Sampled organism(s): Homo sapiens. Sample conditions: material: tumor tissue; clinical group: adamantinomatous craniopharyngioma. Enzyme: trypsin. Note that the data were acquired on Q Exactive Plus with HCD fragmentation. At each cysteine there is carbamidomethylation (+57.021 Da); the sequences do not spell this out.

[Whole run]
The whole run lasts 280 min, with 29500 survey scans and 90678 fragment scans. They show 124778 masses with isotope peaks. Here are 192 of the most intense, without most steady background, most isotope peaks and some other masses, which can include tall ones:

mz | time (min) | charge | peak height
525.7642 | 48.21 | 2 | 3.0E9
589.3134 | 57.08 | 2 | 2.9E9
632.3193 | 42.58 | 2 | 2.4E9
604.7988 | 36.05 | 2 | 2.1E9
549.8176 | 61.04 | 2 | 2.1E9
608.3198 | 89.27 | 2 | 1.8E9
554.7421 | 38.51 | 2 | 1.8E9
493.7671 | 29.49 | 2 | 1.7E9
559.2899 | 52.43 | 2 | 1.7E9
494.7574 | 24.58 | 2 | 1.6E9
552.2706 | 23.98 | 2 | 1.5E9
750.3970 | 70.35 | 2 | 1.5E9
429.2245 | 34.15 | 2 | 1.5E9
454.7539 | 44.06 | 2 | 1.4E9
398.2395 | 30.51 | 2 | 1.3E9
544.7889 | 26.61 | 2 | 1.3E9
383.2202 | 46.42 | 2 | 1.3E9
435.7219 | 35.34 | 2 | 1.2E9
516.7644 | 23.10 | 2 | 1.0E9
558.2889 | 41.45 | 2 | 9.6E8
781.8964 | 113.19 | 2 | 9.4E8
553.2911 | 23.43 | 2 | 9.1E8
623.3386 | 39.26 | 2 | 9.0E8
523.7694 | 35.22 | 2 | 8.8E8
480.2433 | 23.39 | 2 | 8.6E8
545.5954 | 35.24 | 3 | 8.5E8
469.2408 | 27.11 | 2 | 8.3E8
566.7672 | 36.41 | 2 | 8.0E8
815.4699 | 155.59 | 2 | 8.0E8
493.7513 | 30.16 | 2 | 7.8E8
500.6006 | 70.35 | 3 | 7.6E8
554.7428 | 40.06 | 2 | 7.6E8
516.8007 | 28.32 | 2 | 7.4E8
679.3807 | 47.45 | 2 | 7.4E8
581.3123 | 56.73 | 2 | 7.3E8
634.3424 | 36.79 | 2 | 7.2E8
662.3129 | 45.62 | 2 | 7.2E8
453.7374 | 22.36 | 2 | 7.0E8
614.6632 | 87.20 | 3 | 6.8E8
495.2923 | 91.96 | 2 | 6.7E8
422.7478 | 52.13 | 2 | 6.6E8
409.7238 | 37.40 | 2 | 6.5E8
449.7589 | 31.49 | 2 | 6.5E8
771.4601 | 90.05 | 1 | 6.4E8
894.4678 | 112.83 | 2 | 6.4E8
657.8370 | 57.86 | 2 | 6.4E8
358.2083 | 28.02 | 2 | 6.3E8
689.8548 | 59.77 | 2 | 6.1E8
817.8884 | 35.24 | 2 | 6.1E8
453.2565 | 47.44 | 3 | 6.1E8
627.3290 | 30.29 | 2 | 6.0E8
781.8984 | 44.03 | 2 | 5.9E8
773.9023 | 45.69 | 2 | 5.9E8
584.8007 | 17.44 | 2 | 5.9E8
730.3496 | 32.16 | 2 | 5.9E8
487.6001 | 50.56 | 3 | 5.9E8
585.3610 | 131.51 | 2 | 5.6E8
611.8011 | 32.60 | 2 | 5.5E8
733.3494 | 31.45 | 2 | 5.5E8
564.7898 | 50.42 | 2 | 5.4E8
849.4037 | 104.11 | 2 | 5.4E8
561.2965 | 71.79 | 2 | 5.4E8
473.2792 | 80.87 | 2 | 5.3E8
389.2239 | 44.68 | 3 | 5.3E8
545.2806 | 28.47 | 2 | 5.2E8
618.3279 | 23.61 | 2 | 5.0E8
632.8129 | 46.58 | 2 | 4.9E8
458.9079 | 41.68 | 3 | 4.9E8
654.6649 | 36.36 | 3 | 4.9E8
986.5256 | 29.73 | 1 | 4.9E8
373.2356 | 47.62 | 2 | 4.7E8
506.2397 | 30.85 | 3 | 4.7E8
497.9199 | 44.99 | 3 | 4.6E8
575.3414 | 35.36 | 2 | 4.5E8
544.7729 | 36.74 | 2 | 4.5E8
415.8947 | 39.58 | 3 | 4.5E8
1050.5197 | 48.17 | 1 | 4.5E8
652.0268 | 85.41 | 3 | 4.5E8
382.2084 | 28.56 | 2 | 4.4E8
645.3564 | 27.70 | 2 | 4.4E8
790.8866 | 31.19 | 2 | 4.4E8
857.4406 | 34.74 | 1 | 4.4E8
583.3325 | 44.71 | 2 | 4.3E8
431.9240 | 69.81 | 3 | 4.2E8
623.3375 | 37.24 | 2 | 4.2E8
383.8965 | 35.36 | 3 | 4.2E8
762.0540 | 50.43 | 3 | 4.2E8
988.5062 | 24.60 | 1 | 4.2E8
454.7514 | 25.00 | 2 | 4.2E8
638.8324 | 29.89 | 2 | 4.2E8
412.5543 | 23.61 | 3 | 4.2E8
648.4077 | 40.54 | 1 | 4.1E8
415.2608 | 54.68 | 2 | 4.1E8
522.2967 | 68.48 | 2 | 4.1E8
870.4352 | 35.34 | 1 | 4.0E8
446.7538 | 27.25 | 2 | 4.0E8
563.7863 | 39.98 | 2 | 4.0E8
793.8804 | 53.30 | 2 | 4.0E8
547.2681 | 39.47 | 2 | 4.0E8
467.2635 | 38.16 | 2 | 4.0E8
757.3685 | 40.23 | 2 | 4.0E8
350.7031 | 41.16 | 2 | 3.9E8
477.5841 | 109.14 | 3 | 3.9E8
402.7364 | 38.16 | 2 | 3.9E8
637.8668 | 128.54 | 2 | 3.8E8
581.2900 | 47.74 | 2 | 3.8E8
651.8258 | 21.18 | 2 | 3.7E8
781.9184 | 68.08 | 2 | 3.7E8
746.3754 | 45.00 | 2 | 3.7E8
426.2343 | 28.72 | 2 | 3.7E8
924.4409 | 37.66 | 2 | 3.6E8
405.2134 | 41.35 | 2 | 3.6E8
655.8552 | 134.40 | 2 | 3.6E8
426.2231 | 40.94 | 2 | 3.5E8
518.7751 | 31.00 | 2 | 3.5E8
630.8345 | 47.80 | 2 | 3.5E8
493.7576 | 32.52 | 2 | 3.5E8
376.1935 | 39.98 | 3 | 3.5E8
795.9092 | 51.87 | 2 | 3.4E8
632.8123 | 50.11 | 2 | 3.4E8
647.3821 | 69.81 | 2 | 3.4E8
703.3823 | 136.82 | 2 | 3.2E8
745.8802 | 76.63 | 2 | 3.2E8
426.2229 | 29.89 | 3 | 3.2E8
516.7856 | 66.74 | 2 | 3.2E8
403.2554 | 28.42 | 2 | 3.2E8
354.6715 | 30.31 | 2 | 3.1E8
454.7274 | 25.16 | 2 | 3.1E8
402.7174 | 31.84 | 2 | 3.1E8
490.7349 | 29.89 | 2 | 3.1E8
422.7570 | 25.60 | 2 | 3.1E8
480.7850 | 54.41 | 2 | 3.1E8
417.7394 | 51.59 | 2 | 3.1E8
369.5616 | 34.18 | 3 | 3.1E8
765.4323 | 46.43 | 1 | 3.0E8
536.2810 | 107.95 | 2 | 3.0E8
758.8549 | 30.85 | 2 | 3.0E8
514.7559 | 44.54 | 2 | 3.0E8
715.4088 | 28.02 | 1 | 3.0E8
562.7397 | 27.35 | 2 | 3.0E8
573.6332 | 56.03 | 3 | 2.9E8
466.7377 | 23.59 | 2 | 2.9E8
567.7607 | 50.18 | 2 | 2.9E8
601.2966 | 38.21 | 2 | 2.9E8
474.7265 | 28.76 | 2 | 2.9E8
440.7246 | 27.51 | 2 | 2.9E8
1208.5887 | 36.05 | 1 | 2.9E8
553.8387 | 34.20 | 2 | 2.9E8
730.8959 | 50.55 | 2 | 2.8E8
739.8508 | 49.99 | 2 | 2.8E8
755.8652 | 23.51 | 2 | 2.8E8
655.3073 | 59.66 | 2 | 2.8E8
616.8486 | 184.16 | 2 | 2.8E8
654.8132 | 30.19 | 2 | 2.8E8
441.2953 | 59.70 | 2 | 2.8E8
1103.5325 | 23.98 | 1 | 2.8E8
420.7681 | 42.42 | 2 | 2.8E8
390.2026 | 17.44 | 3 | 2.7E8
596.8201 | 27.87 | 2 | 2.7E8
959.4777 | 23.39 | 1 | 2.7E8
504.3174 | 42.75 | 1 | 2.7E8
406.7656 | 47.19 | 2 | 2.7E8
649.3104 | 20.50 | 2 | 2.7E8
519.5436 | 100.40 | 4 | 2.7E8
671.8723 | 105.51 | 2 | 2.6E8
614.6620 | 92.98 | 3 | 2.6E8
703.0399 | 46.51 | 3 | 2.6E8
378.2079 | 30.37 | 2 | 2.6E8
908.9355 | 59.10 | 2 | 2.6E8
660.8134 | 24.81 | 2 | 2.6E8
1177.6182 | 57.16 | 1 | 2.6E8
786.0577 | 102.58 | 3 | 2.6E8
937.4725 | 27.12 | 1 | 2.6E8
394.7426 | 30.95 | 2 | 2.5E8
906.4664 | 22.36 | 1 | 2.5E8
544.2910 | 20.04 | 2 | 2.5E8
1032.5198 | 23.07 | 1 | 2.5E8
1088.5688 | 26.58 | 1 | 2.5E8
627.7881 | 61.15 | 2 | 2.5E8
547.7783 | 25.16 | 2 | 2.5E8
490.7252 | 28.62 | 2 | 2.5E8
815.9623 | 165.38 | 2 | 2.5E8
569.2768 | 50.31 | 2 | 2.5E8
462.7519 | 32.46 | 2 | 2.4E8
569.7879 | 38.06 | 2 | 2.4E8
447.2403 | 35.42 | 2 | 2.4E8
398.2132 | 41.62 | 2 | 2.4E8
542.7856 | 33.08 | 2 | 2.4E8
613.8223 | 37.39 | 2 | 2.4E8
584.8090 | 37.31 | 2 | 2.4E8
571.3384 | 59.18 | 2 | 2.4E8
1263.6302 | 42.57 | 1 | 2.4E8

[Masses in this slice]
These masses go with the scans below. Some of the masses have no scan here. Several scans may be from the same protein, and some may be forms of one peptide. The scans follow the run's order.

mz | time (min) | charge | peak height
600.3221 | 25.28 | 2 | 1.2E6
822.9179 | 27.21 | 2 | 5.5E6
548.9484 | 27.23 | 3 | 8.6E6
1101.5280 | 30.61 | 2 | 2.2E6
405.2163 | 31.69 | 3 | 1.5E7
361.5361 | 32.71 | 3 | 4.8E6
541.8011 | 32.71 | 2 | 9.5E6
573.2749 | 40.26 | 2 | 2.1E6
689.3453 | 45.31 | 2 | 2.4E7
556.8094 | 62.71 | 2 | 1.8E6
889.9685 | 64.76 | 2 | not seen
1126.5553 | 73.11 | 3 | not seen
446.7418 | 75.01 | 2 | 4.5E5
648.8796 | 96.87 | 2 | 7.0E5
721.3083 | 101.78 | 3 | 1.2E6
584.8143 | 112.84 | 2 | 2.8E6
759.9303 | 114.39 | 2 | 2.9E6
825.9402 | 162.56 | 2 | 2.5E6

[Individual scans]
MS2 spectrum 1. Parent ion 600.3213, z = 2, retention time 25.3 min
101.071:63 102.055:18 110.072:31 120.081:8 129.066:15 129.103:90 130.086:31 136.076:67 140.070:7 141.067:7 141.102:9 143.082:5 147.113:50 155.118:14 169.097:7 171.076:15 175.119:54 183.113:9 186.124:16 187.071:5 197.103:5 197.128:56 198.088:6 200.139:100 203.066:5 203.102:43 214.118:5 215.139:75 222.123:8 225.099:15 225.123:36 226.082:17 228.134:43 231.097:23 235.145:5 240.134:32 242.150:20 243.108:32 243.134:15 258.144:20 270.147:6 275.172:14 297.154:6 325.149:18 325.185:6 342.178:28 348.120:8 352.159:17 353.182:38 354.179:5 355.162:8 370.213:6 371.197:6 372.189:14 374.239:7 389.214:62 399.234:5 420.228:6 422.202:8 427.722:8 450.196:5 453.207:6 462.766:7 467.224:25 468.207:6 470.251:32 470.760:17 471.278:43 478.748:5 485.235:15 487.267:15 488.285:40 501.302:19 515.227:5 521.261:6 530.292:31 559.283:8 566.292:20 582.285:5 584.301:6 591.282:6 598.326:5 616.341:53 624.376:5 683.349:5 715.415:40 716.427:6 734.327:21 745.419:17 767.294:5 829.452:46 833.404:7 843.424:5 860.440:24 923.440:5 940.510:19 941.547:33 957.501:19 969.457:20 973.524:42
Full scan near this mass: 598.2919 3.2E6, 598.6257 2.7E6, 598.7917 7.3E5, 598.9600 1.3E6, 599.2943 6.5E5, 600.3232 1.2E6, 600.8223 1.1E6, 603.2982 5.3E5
Fragment ions:
m/z 101.071: Imm-Q
m/z 102.055: a1
m/z 129.103: y1-H2O
m/z 130.086: y1-NH3
m/z 147.113: y1
m/z 215.139: a2
m/z 225.123: b2-H2O
m/z 243.134: b2
m/z 258.144: y2-NH3
m/z 275.172: y2
m/z 342.178: int. QNV
m/z 353.182: b3-H2O
m/z 371.197: b3
m/z 372.189: y3-NH3
m/z 389.214: y3
m/z 467.224: b4-H2O
m/z 468.207: b4-NH3
m/z 485.235: b4
m/z 488.285: y4
m/z 566.292: b5-H2O
m/z 584.301: b5
m/z 616.341: y5
m/z 715.415: y6
m/z 829.452: y7
m/z 957.501: y8
Proposed peptide: ELQNVQVNQK
Confidence: very strong, 99%
Source protein: Inositol-trisphosphate 3-kinase B (ITPKB, P27987)

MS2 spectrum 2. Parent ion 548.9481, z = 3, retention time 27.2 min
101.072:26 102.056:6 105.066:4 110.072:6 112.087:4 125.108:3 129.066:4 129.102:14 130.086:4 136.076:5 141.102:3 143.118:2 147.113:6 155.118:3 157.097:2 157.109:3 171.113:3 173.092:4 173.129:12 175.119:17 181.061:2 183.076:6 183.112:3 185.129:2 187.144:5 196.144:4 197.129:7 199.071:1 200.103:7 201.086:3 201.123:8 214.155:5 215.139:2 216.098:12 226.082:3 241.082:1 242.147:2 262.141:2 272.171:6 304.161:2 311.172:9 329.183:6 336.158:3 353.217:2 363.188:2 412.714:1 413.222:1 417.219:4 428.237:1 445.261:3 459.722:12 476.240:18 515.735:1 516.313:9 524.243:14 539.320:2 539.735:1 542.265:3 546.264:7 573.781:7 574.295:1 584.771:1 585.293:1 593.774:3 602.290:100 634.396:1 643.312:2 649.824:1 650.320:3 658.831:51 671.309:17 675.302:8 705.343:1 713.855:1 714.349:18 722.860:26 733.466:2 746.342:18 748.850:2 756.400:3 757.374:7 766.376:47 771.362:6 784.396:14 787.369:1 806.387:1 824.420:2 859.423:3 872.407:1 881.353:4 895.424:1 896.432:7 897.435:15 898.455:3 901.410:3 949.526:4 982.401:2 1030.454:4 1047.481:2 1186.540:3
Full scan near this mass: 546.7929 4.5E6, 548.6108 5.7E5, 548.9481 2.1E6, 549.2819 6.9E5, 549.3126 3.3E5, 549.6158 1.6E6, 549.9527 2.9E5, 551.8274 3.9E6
Fragment ions:
m/z 101.072: Imm-Q
m/z 102.056: Imm-E
m/z 112.087: Imm-R-NH3
m/z 129.102: int. GV-CO
m/z 143.118: int. IG-CO
m/z 157.097: int. GV
m/z 157.109: y1-H2O
m/z 171.113: int. IG
m/z 173.129: a2
m/z 175.119: y1
m/z 183.112: b2-H2O
m/z 201.123: b2
m/z 216.098: int. SQ
m/z 311.172: b3-H2O
m/z 329.183: b3
m/z 428.237: y3-NH3
m/z 445.261: y3
m/z 459.722: y7^2
m/z 515.735: y8-NH3^2
m/z 524.243: y8^2
m/z 573.781: y9^2
m/z 593.774: y10-NH3^2
m/z 602.290: y10^2
m/z 649.824: y11-H2O^2
m/z 650.320: y11-NH3^2
m/z 658.831: y11^2
m/z 713.855: y12-H2O^2
m/z 714.349: y12-NH3^2
m/z 722.860: y12^2
m/z 757.374: y13-H2O^2
m/z 766.376: y13^2
m/z 787.369: y6-NH3
m/z 824.420: b8-NH3
m/z 901.410: y7-NH3
m/z 1030.454: y8-NH3
m/z 1047.481: y8
m/z 1186.540: y10-NH3
Proposed peptide: LSQIGVENTEENRR
Confidence: very strong, 99%
Source protein: Fructose-bisphosphate aldolase C (ALDOC, P09972)

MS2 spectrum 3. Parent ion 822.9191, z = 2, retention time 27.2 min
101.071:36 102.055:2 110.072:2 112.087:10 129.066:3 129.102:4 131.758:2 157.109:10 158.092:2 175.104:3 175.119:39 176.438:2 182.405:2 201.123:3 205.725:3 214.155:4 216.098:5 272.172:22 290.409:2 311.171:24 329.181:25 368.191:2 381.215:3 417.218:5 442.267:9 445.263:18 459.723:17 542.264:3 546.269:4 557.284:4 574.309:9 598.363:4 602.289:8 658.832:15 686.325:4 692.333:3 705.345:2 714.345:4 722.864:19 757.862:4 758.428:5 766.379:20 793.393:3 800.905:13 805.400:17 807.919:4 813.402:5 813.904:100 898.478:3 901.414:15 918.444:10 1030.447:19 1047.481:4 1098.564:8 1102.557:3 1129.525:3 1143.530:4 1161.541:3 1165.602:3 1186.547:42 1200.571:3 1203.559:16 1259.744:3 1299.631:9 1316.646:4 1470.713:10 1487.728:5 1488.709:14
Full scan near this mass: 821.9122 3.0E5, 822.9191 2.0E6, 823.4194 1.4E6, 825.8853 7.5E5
The same neutral mass as scan 2, in a different charge state and at about the same time. The peaks in common include that scan's y1, y3, y7^2, y8, y10^2, y11^2, y12^2 and y13^2.
Fragment ions:
m/z 101.071: Imm-Q
m/z 102.055: Imm-E
m/z 112.087: Imm-R-NH3
m/z 157.109: y1-H2O
m/z 158.092: y1-NH3
m/z 175.119: y1
m/z 201.123: b2
m/z 216.098: int. SQ
m/z 311.171: b3-H2O
m/z 329.181: b3
m/z 442.267: b4
m/z 445.263: y3
m/z 459.723: y7^2
m/z 557.284: y4-NH3
m/z 574.309: y4
m/z 598.363: b6
m/z 602.289: y10^2
m/z 658.832: y11^2
m/z 686.325: y5-NH3
m/z 714.345: y12-NH3^2
m/z 722.864: y12^2
m/z 757.862: y13-NH3^2
m/z 766.379: y13^2
m/z 813.904: p-H2O^2
m/z 901.414: y7-NH3
m/z 918.444: y7
m/z 1030.447: y8-NH3
m/z 1047.481: y8
m/z 1129.525: y9-NH3
m/z 1186.547: y10-NH3
m/z 1200.571: b11
m/z 1203.559: y10
m/z 1299.631: y11-NH3
m/z 1316.646: y11
m/z 1470.713: b13
Proposed peptide: LSQIGVENTEENRR
Confidence: very strong, 99%
Source protein: Fructose-bisphosphate aldolase C (ALDOC, P09972)

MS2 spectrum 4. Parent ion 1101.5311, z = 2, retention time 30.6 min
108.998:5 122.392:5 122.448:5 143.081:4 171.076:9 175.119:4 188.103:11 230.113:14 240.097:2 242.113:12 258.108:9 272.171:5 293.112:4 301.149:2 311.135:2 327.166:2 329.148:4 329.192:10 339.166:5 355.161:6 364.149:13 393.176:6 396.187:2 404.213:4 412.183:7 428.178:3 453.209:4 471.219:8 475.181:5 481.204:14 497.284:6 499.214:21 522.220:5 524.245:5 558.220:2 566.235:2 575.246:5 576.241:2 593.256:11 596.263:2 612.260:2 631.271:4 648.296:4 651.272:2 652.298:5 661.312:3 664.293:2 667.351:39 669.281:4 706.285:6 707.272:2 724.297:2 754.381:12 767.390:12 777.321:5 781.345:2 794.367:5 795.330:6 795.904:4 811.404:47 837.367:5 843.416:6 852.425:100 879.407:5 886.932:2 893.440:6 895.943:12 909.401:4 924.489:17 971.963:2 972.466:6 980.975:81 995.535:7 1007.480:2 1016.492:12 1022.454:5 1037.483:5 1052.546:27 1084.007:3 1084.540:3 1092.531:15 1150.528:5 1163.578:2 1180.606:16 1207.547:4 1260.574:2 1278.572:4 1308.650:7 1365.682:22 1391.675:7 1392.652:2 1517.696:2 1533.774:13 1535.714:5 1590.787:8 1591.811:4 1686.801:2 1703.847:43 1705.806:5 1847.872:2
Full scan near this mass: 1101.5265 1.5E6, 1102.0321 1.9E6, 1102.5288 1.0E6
Fragment ions: no assignments
Proposed peptide: none found

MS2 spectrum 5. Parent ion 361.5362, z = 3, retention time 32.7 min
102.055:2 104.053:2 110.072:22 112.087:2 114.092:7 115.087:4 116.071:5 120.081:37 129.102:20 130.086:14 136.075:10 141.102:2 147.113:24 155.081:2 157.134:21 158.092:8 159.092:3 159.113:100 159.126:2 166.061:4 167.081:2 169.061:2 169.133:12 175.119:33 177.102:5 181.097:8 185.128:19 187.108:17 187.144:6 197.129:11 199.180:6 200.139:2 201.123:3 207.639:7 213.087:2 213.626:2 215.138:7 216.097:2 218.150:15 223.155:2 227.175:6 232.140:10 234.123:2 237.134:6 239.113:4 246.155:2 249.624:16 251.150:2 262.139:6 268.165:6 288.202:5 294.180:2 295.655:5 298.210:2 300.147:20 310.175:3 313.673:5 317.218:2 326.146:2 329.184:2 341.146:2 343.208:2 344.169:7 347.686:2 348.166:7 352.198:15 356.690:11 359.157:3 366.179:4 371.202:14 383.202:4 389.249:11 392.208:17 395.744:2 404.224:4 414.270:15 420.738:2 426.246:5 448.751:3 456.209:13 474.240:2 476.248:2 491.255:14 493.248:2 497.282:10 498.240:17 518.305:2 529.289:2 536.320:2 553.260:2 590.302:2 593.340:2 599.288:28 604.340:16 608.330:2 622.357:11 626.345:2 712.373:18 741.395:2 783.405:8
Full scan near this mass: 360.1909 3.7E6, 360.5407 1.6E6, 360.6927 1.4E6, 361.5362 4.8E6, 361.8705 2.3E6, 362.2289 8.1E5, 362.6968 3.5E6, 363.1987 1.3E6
Fragment ions:
m/z 102.055: Imm-E
m/z 110.072: Imm-H
m/z 112.087: Imm-R-NH3
m/z 157.134: int. LA-CO
m/z 158.092: y1-NH3
m/z 159.113: a2
m/z 175.119: y1
m/z 181.097: y3^2
m/z 185.128: int. LA
m/z 187.108: b2
m/z 187.144: int. LT-CO
m/z 197.129: int. LT-H2O
m/z 215.138: int. LT
m/z 232.140: y2
m/z 239.113: int. TH
m/z 249.624: y4^2
m/z 298.210: int. LAL
m/z 300.147: y5^2
m/z 347.686: y6-H2O^2
m/z 352.198: int. LTH
m/z 356.690: y6^2
m/z 383.202: y7-H2O^2
m/z 392.208: y7^2
m/z 448.751: y8^2
m/z 498.240: y4
m/z 599.288: y5
m/z 712.373: y6
m/z 783.405: y7
Proposed peptide: SVLALTHEGR
Confidence: very strong, 99%
Source protein: Prostaglandin F2 receptor negative regulator (PTGFRN, Q9P2B2)

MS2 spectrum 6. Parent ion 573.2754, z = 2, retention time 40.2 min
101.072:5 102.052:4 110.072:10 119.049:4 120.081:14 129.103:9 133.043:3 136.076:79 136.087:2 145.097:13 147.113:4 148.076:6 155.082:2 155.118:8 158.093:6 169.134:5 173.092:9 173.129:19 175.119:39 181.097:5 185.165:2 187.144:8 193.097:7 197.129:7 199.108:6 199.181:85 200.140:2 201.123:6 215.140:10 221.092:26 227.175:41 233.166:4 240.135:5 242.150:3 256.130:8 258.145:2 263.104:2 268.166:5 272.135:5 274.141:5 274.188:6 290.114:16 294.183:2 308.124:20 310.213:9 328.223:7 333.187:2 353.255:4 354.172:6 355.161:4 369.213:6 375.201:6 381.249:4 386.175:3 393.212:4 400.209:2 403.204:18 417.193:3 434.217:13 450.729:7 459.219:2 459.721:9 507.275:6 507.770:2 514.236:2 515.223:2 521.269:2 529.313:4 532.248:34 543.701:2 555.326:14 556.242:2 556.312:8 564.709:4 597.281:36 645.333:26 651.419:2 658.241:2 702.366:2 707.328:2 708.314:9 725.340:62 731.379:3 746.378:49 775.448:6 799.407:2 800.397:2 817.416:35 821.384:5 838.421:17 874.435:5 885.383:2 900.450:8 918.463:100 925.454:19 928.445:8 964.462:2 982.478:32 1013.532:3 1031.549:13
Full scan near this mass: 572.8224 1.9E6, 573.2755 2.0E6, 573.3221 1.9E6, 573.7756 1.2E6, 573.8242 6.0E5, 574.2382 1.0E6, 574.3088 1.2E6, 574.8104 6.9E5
Fragment ions:
m/z 101.072: Imm-Q
m/z 133.043: Imm-C(cam)
m/z 136.076: Imm-Y
m/z 158.093: y1-NH3
m/z 175.119: y1
m/z 193.097: a2
m/z 221.092: b2
m/z 240.135: int. GSI-H2O
m/z 258.145: int. GSI
m/z 274.188: y2
m/z 290.114: b3-H2O
m/z 308.124: b3
m/z 417.193: y3-NH3
m/z 434.217: y3
m/z 597.281: y4
m/z 708.314: y5-NH3
m/z 725.340: y5
m/z 838.421: y6
m/z 925.454: y7
m/z 964.462: y8-H2O
m/z 982.478: y8
Proposed peptide: YGSIQYCVR
Confidence: very strong, 99%
Source protein: Arrestin domain-containing protein 4 (ARRDC4, Q8NCT1)
Probable second peptide in the scan: ILTATIENNR (2+, m/z 572.82): b2 227.175, b3 328.223, y3 403.204, y4 532.248, y5 645.333, y6 746.378, y7 817.416, y8 918.463, y9 1031.549

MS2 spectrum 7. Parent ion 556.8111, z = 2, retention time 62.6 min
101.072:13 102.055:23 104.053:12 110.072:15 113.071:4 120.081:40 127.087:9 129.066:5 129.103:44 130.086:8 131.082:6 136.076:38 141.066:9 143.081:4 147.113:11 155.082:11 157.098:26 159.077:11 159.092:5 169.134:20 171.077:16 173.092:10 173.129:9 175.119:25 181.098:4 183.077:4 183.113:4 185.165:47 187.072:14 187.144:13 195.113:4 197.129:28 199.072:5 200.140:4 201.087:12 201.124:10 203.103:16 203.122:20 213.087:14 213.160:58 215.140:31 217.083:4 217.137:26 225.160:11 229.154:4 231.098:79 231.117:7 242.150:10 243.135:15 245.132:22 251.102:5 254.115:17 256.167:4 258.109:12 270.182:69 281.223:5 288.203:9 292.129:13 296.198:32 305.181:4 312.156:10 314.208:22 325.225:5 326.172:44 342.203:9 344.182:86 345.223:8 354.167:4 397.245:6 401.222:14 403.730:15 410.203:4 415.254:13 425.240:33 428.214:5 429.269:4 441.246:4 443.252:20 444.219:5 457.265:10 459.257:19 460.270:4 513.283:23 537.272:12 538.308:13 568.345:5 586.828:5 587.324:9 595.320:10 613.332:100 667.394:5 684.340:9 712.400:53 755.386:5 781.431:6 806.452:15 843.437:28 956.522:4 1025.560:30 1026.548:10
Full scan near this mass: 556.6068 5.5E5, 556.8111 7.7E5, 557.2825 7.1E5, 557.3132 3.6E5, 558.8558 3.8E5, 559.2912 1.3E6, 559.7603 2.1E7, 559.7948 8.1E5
Fragment ions:
m/z 104.053: Imm-M
m/z 129.103: a2
m/z 130.086: y1-NH3
m/z 147.113: y1
m/z 157.098: b2
m/z 270.182: b3
m/z 305.181: y3
m/z 401.222: b4
m/z 410.203: int. PPGTG
m/z 441.246: y5-H2O
m/z 459.257: y5
m/z 595.320: y7-H2O
m/z 613.332: y7
m/z 712.400: y8
m/z 843.437: y9
m/z 956.522: y10
Proposed peptide: GVLMVGPPGTGK
Confidence: very strong, 99%
Source protein: Katanin p60 ATPase-containing subunit A-like 1 (KATNAL1, Q9BW62) (or a close relative)

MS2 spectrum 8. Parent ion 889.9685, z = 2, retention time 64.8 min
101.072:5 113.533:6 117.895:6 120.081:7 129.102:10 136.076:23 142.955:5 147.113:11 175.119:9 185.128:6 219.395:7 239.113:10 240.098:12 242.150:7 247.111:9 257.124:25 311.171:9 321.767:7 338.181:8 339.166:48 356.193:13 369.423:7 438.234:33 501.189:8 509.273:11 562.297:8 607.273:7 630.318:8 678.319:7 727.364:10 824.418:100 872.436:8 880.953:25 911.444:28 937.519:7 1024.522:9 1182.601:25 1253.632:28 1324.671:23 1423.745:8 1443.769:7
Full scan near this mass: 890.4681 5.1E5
Fragment ions:
m/z 101.072: a1
m/z 129.102: y1-H2O
m/z 147.113: y1
m/z 239.113: b2-H2O
m/z 240.098: b2-NH3
m/z 242.150: int. VAA
m/z 257.124: b2
m/z 338.181: b3-H2O
m/z 339.166: b3-NH3
m/z 356.193: b3
m/z 438.234: b4-NH3
m/z 509.273: b5-NH3
m/z 607.273: int. PPGPEE
m/z 630.318: y6
m/z 727.364: y7
m/z 824.418: y8
m/z 880.953: p-H2O^2
m/z 911.444: y9
m/z 937.519: b10-H2O
m/z 1024.522: y10
m/z 1182.601: y12
m/z 1253.632: y13
m/z 1324.671: y14
m/z 1423.745: y15
Proposed peptide: QQVVAAGTLSPPGPEEAK
Confidence: very strong, 99%
Source protein: Inositol-trisphosphate 3-kinase B (ITPKB, P27987)

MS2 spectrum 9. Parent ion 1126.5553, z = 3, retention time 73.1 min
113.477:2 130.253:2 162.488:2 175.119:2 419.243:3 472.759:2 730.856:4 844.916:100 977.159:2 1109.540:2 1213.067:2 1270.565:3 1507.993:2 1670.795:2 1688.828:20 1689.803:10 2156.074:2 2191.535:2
Fragment ions:
m/z 175.119: y1
m/z 844.916: b15^2
m/z 1670.795: b15-H2O
m/z 1688.828: b15
Proposed peptide: AVASLPPEQM(ox)FELMKQMKLCVQNSPQEAR isolated at M+1
Confidence: very weak, 10%
Other contenders: AVASLP(ox)PEQMFELMKQMKLCVQNSPQEAR isolated at M+1 (very weak, 5%); AVASLPP(ox)EQMFELMKQMKLCVQNSPQEAR isolated at M+1 (very weak, 5%)
Localization is not certain.
Source protein: Cleavage stimulation factor subunit 2 (CSTF2, P33240), if the peptide is right

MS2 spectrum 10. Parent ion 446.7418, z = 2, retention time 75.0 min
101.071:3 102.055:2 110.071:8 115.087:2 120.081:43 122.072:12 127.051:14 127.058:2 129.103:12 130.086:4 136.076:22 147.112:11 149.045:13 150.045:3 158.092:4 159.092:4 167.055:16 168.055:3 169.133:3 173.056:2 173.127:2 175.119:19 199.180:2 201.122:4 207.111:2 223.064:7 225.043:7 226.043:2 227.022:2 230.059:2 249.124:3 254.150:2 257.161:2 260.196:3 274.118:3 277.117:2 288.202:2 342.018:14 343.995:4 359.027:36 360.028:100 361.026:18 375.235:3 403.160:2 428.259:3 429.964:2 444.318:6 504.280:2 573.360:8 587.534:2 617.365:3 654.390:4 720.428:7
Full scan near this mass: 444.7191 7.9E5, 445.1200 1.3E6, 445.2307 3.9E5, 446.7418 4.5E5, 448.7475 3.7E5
Fragment ions:
m/z 102.055: Imm-E
m/z 120.081: Imm-F
m/z 129.103: y1-H2O
m/z 130.086: y1-NH3
m/z 147.112: y1
m/z 173.056: b2
m/z 260.196: y2
m/z 444.318: y4
m/z 573.360: y5
m/z 720.428: y6
Proposed peptide: GDFELALK
Confidence: very strong, 99%
Source protein: Katanin p60 ATPase-containing subunit A-like 1 (KATNAL1, Q9BW62)

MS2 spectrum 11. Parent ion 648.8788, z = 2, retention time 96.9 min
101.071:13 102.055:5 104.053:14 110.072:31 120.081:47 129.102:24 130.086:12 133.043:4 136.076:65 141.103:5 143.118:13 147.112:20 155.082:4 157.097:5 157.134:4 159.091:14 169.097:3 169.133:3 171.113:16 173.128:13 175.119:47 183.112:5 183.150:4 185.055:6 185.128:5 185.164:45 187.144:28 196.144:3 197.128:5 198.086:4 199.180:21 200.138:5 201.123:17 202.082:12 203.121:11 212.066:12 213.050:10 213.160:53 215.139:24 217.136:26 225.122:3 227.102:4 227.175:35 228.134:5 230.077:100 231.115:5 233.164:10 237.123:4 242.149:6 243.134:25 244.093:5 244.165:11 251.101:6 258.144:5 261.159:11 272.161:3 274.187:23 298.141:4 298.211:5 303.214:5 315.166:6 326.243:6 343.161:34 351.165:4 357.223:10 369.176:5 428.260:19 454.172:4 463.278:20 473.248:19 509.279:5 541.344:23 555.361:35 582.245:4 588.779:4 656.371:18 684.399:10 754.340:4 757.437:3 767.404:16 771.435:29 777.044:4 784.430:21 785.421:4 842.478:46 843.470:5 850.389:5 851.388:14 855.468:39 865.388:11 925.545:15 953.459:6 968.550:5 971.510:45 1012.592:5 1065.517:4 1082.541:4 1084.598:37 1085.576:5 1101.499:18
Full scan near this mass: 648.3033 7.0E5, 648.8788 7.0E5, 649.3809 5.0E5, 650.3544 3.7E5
Fragment ions:
m/z 102.055: Imm-E
m/z 175.119: y1
m/z 185.164: a2
m/z 213.160: b2
m/z 326.243: b3
m/z 555.361: y5
m/z 684.399: y6
m/z 771.435: y7
m/z 842.478: y8
m/z 971.510: y9
m/z 1084.598: y10
Proposed peptide: VLLEASEPVALR
Confidence: very strong, 99%
Source protein: Arrestin domain-containing protein 4 (ARRDC4, Q8NCT1)

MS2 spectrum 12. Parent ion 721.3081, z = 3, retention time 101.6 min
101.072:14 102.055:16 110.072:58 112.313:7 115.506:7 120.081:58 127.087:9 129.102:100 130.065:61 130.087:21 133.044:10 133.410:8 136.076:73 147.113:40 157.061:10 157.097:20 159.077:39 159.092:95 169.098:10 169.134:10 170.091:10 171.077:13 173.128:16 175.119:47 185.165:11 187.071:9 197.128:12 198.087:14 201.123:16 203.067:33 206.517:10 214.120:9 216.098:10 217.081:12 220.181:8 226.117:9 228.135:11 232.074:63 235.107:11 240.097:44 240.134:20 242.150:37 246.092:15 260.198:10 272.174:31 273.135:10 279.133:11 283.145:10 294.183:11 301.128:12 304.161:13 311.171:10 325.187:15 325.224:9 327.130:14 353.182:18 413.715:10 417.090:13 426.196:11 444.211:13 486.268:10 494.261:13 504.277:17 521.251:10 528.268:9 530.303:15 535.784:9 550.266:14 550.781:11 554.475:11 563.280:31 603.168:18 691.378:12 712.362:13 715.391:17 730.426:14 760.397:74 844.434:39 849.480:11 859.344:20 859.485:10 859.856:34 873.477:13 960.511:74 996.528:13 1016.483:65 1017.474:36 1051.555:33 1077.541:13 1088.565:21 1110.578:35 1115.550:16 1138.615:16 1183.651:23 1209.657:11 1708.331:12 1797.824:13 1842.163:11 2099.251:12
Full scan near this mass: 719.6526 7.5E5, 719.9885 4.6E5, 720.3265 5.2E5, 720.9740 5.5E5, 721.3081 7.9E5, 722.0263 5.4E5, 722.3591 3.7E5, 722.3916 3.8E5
Fragment ions: no assignments
Proposed peptide: none found

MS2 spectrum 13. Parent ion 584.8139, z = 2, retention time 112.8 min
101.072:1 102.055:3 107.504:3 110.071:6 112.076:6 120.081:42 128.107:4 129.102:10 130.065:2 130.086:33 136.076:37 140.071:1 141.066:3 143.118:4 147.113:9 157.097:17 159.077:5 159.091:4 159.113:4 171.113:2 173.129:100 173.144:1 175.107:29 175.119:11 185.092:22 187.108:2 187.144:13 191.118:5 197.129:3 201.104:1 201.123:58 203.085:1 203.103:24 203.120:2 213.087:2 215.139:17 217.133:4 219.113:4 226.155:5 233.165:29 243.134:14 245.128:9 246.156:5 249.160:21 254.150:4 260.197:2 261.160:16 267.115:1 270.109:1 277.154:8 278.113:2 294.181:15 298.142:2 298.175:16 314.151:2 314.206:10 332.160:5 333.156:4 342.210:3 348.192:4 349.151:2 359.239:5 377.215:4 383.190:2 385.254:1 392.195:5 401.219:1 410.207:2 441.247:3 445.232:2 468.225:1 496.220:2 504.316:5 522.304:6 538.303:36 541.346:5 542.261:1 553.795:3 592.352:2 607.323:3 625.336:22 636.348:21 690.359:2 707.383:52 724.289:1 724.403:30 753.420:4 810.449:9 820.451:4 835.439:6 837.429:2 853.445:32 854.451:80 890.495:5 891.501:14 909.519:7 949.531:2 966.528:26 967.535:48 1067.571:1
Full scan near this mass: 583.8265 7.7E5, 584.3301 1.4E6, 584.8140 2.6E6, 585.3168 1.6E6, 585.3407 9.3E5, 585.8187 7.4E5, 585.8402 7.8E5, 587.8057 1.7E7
Fragment ions:
m/z 102.055: Imm-E
m/z 120.081: Imm-F
m/z 129.102: y1-H2O
m/z 130.086: y1-NH3
m/z 147.113: y1
m/z 175.107: a2
m/z 185.092: b2-H2O
m/z 203.103: b2
m/z 277.154: y2-NH3
m/z 294.181: y2
m/z 298.175: b3-H2O
m/z 314.151: int. SPF-H2O
m/z 332.160: int. SPF
m/z 392.195: int. PFF
m/z 441.247: y3
m/z 445.232: b4
m/z 538.303: y4
m/z 607.323: y5-H2O
m/z 625.336: y5
m/z 707.383: y6-NH3
m/z 724.403: y6
m/z 835.439: y7-H2O
m/z 853.445: y7
m/z 966.528: y8
m/z 1067.571: y9
Proposed peptide: TTLEVSPFFK
Confidence: very strong, 99%
Source protein: Inositol-trisphosphate 3-kinase B (ITPKB, P27987)
Probable second peptide in the scan: SIIFANYIAR (2+, m/z 584.33): y1 175.119, b2 201.123, y2 246.156, b3 314.206, y3 359.239, y4 522.304, y5 636.348, y7 854.451, y8 967.535

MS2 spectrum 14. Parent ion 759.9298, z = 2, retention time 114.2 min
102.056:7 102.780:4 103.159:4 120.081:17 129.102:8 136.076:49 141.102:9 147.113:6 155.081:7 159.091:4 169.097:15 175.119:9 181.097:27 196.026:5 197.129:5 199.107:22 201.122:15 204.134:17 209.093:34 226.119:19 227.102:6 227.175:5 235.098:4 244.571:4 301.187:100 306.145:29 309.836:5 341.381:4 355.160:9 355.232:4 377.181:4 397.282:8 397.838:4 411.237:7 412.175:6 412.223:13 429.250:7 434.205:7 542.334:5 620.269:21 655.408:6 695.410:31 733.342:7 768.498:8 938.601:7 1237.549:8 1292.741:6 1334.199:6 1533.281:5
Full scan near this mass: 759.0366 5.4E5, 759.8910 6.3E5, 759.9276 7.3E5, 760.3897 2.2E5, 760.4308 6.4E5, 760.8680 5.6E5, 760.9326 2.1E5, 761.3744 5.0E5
Fragment ions:
m/z 102.056: a1
m/z 129.102: y1-H2O
m/z 141.102: int. PA-CO
m/z 147.113: y1
m/z 155.081: int. PG
m/z 169.097: int. PA
m/z 199.107: a2
m/z 204.134: y2
m/z 209.093: b2-H2O
m/z 226.119: int. QP
m/z 227.102: b2
m/z 227.175: int. II
m/z 301.187: y3
m/z 306.145: b3-H2O
m/z 355.160: int. PAGE
m/z 355.232: int. LLQ
m/z 377.181: b4-H2O
m/z 397.282: int. GIIL
m/z 411.237: y4-H2O
m/z 412.223: y4-NH3
m/z 429.250: y4
m/z 434.205: b5-H2O
m/z 542.334: y5
m/z 620.269: b7-H2O
m/z 655.408: y6
m/z 695.410: y14^2
m/z 733.342: b8-H2O
m/z 768.498: y7
m/z 938.601: y9
m/z 1292.741: y13
Proposed peptide: EPPAGEGIILLQPGK
Confidence: very strong, 99%
Source protein: Arrestin domain-containing protein 4 (ARRDC4, Q8NCT1)

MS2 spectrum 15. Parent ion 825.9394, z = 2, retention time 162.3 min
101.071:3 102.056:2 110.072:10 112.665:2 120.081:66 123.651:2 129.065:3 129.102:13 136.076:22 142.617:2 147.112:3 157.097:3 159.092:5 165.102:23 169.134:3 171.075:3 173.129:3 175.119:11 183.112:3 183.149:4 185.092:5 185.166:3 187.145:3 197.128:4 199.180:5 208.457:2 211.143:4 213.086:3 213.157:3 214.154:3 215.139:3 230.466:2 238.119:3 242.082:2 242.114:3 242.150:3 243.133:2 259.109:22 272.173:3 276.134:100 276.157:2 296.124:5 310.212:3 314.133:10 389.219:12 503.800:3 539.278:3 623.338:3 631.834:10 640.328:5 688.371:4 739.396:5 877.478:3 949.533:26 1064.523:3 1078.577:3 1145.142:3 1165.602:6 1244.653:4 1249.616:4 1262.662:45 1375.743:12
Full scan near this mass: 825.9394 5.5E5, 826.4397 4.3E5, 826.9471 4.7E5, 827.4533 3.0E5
Fragment ions:
m/z 101.071: Imm-Q
m/z 102.056: Imm-E
m/z 120.081: Imm-F
m/z 129.102: y1-H2O
m/z 147.112: y1
m/z 157.097: int. PS-CO
m/z 183.149: int. LP-CO
m/z 185.092: int. PS
m/z 185.166: int. LV-CO
m/z 211.143: int. LP
m/z 213.157: int. LV
m/z 214.154: int. QL-CO
m/z 242.150: int. QL
m/z 259.109: b2-NH3
m/z 276.134: b2
m/z 296.124: int. PSE-H2O
m/z 310.212: int. PLV
m/z 314.133: int. PSE
m/z 389.219: b3
m/z 539.278: y5
m/z 623.338: int. PSEPLV
m/z 631.834: y12^2
m/z 640.328: y6
m/z 688.371: y13^2
m/z 739.396: y7
m/z 949.533: y9
m/z 1078.577: y10
m/z 1165.602: y11
m/z 1244.653: y12-H2O
m/z 1262.662: y12
m/z 1375.743: y13
Proposed peptide: FQLPSEPLVTSFTGK
Confidence: very strong, 99%
Source protein: Arrestin domain-containing protein 4 (ARRDC4, Q8NCT1)

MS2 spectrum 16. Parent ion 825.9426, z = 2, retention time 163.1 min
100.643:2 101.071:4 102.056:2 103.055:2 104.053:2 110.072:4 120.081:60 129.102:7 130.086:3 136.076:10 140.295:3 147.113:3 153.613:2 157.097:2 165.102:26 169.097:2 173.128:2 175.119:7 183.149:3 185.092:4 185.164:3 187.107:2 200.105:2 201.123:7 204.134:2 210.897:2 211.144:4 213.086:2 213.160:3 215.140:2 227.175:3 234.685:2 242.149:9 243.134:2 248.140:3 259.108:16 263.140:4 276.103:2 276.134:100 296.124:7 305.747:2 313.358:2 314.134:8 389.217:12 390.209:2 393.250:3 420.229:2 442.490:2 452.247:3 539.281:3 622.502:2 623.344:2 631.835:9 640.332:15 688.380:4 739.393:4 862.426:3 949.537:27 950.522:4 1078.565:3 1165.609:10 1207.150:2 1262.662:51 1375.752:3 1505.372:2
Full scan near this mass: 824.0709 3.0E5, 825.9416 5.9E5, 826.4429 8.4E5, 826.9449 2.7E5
Same precursor as scan 15. Recurring here: scan 15's y7, y9, y10, y11, y12, y12^2, y13 and y13^2.
Fragment ions:
m/z 101.071: Imm-Q
m/z 102.056: Imm-E
m/z 120.081: Imm-F
m/z 129.102: y1-H2O
m/z 130.086: y1-NH3
m/z 147.113: y1
m/z 157.097: int. PS-CO
m/z 173.128: int. VT-CO
m/z 183.149: int. LP-CO
m/z 185.092: int. PS
m/z 185.164: int. LV-CO
m/z 187.107: y2-NH3
m/z 201.123: int. VT
m/z 204.134: y2
m/z 211.144: int. LP
m/z 213.160: int. LV
m/z 242.149: int. QL
m/z 248.140: a2
m/z 259.108: b2-NH3
m/z 276.134: b2
m/z 296.124: int. PSE-H2O
m/z 314.134: int. PSE
m/z 389.217: b3
m/z 452.247: y4
m/z 539.281: y5
m/z 631.835: y12^2
m/z 640.332: y6
m/z 688.380: y13^2
m/z 739.393: y7
m/z 949.537: y9
m/z 1078.565: y10
m/z 1165.609: y11
m/z 1262.662: y12
m/z 1375.752: y13
Proposed peptide: FQLPSEPLVTSFTGK
Confidence: very strong, 99%
Source protein: Arrestin domain-containing protein 4 (ARRDC4, Q8NCT1)

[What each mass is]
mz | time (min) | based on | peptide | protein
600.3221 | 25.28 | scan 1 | ELQNVQVNQK | ITPKB
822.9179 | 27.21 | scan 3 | LSQIGVENTEENRR | ALDOC
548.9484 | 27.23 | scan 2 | LSQIGVENTEENRR | ALDOC
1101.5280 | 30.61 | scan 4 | unassigned | -
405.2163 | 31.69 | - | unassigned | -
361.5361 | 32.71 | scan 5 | SVLALTHEGR | PTGFRN
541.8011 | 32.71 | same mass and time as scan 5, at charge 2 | SVLALTHEGR | PTGFRN
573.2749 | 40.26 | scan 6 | YGSIQYCVR | ARRDC4
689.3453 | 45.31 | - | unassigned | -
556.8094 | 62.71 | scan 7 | GVLMVGPPGTGK | KATNAL1 (or a close relative)
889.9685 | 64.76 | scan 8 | QQVVAAGTLSPPGPEEAK | ITPKB
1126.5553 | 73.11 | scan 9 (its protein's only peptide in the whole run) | AVASLPPEQM(ox)FELMKQMKLCVQNSPQEAR isolated at M+1 (only a guess) | CSTF2, if the peptide is right (rests on one peptide)
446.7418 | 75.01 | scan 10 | GDFELALK | KATNAL1
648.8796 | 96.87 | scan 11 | VLLEASEPVALR | ARRDC4
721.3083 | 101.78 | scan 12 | unassigned | -
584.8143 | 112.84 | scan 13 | TTLEVSPFFK | ITPKB
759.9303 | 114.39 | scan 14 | EPPAGEGIILLQPGK | ARRDC4
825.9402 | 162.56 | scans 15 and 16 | FQLPSEPLVTSFTGK | ARRDC4

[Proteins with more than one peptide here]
- Scans 1, 8 and 13: 3 peptides of Inositol-trisphosphate 3-kinase B (ITPKB, P27987). These scans cover residues 111-128, 137-146 and 863-872 of its 946 residues.
- Scans 6, 11, 14, 15 and 16: 4 peptides of Arrestin domain-containing protein 4 (ARRDC4, Q8NCT1). These scans cover residues 42-53, 99-113 and 120-143 of its 418 residues.
- Scans 7 and 10: 2 peptides of Katanin p60 ATPase-containing subunit A-like 1 (KATNAL1, Q9BW62). These scans cover residues 243-254 and 459-466 of its 490 residues. 1 of the peptides could also come from a close relative.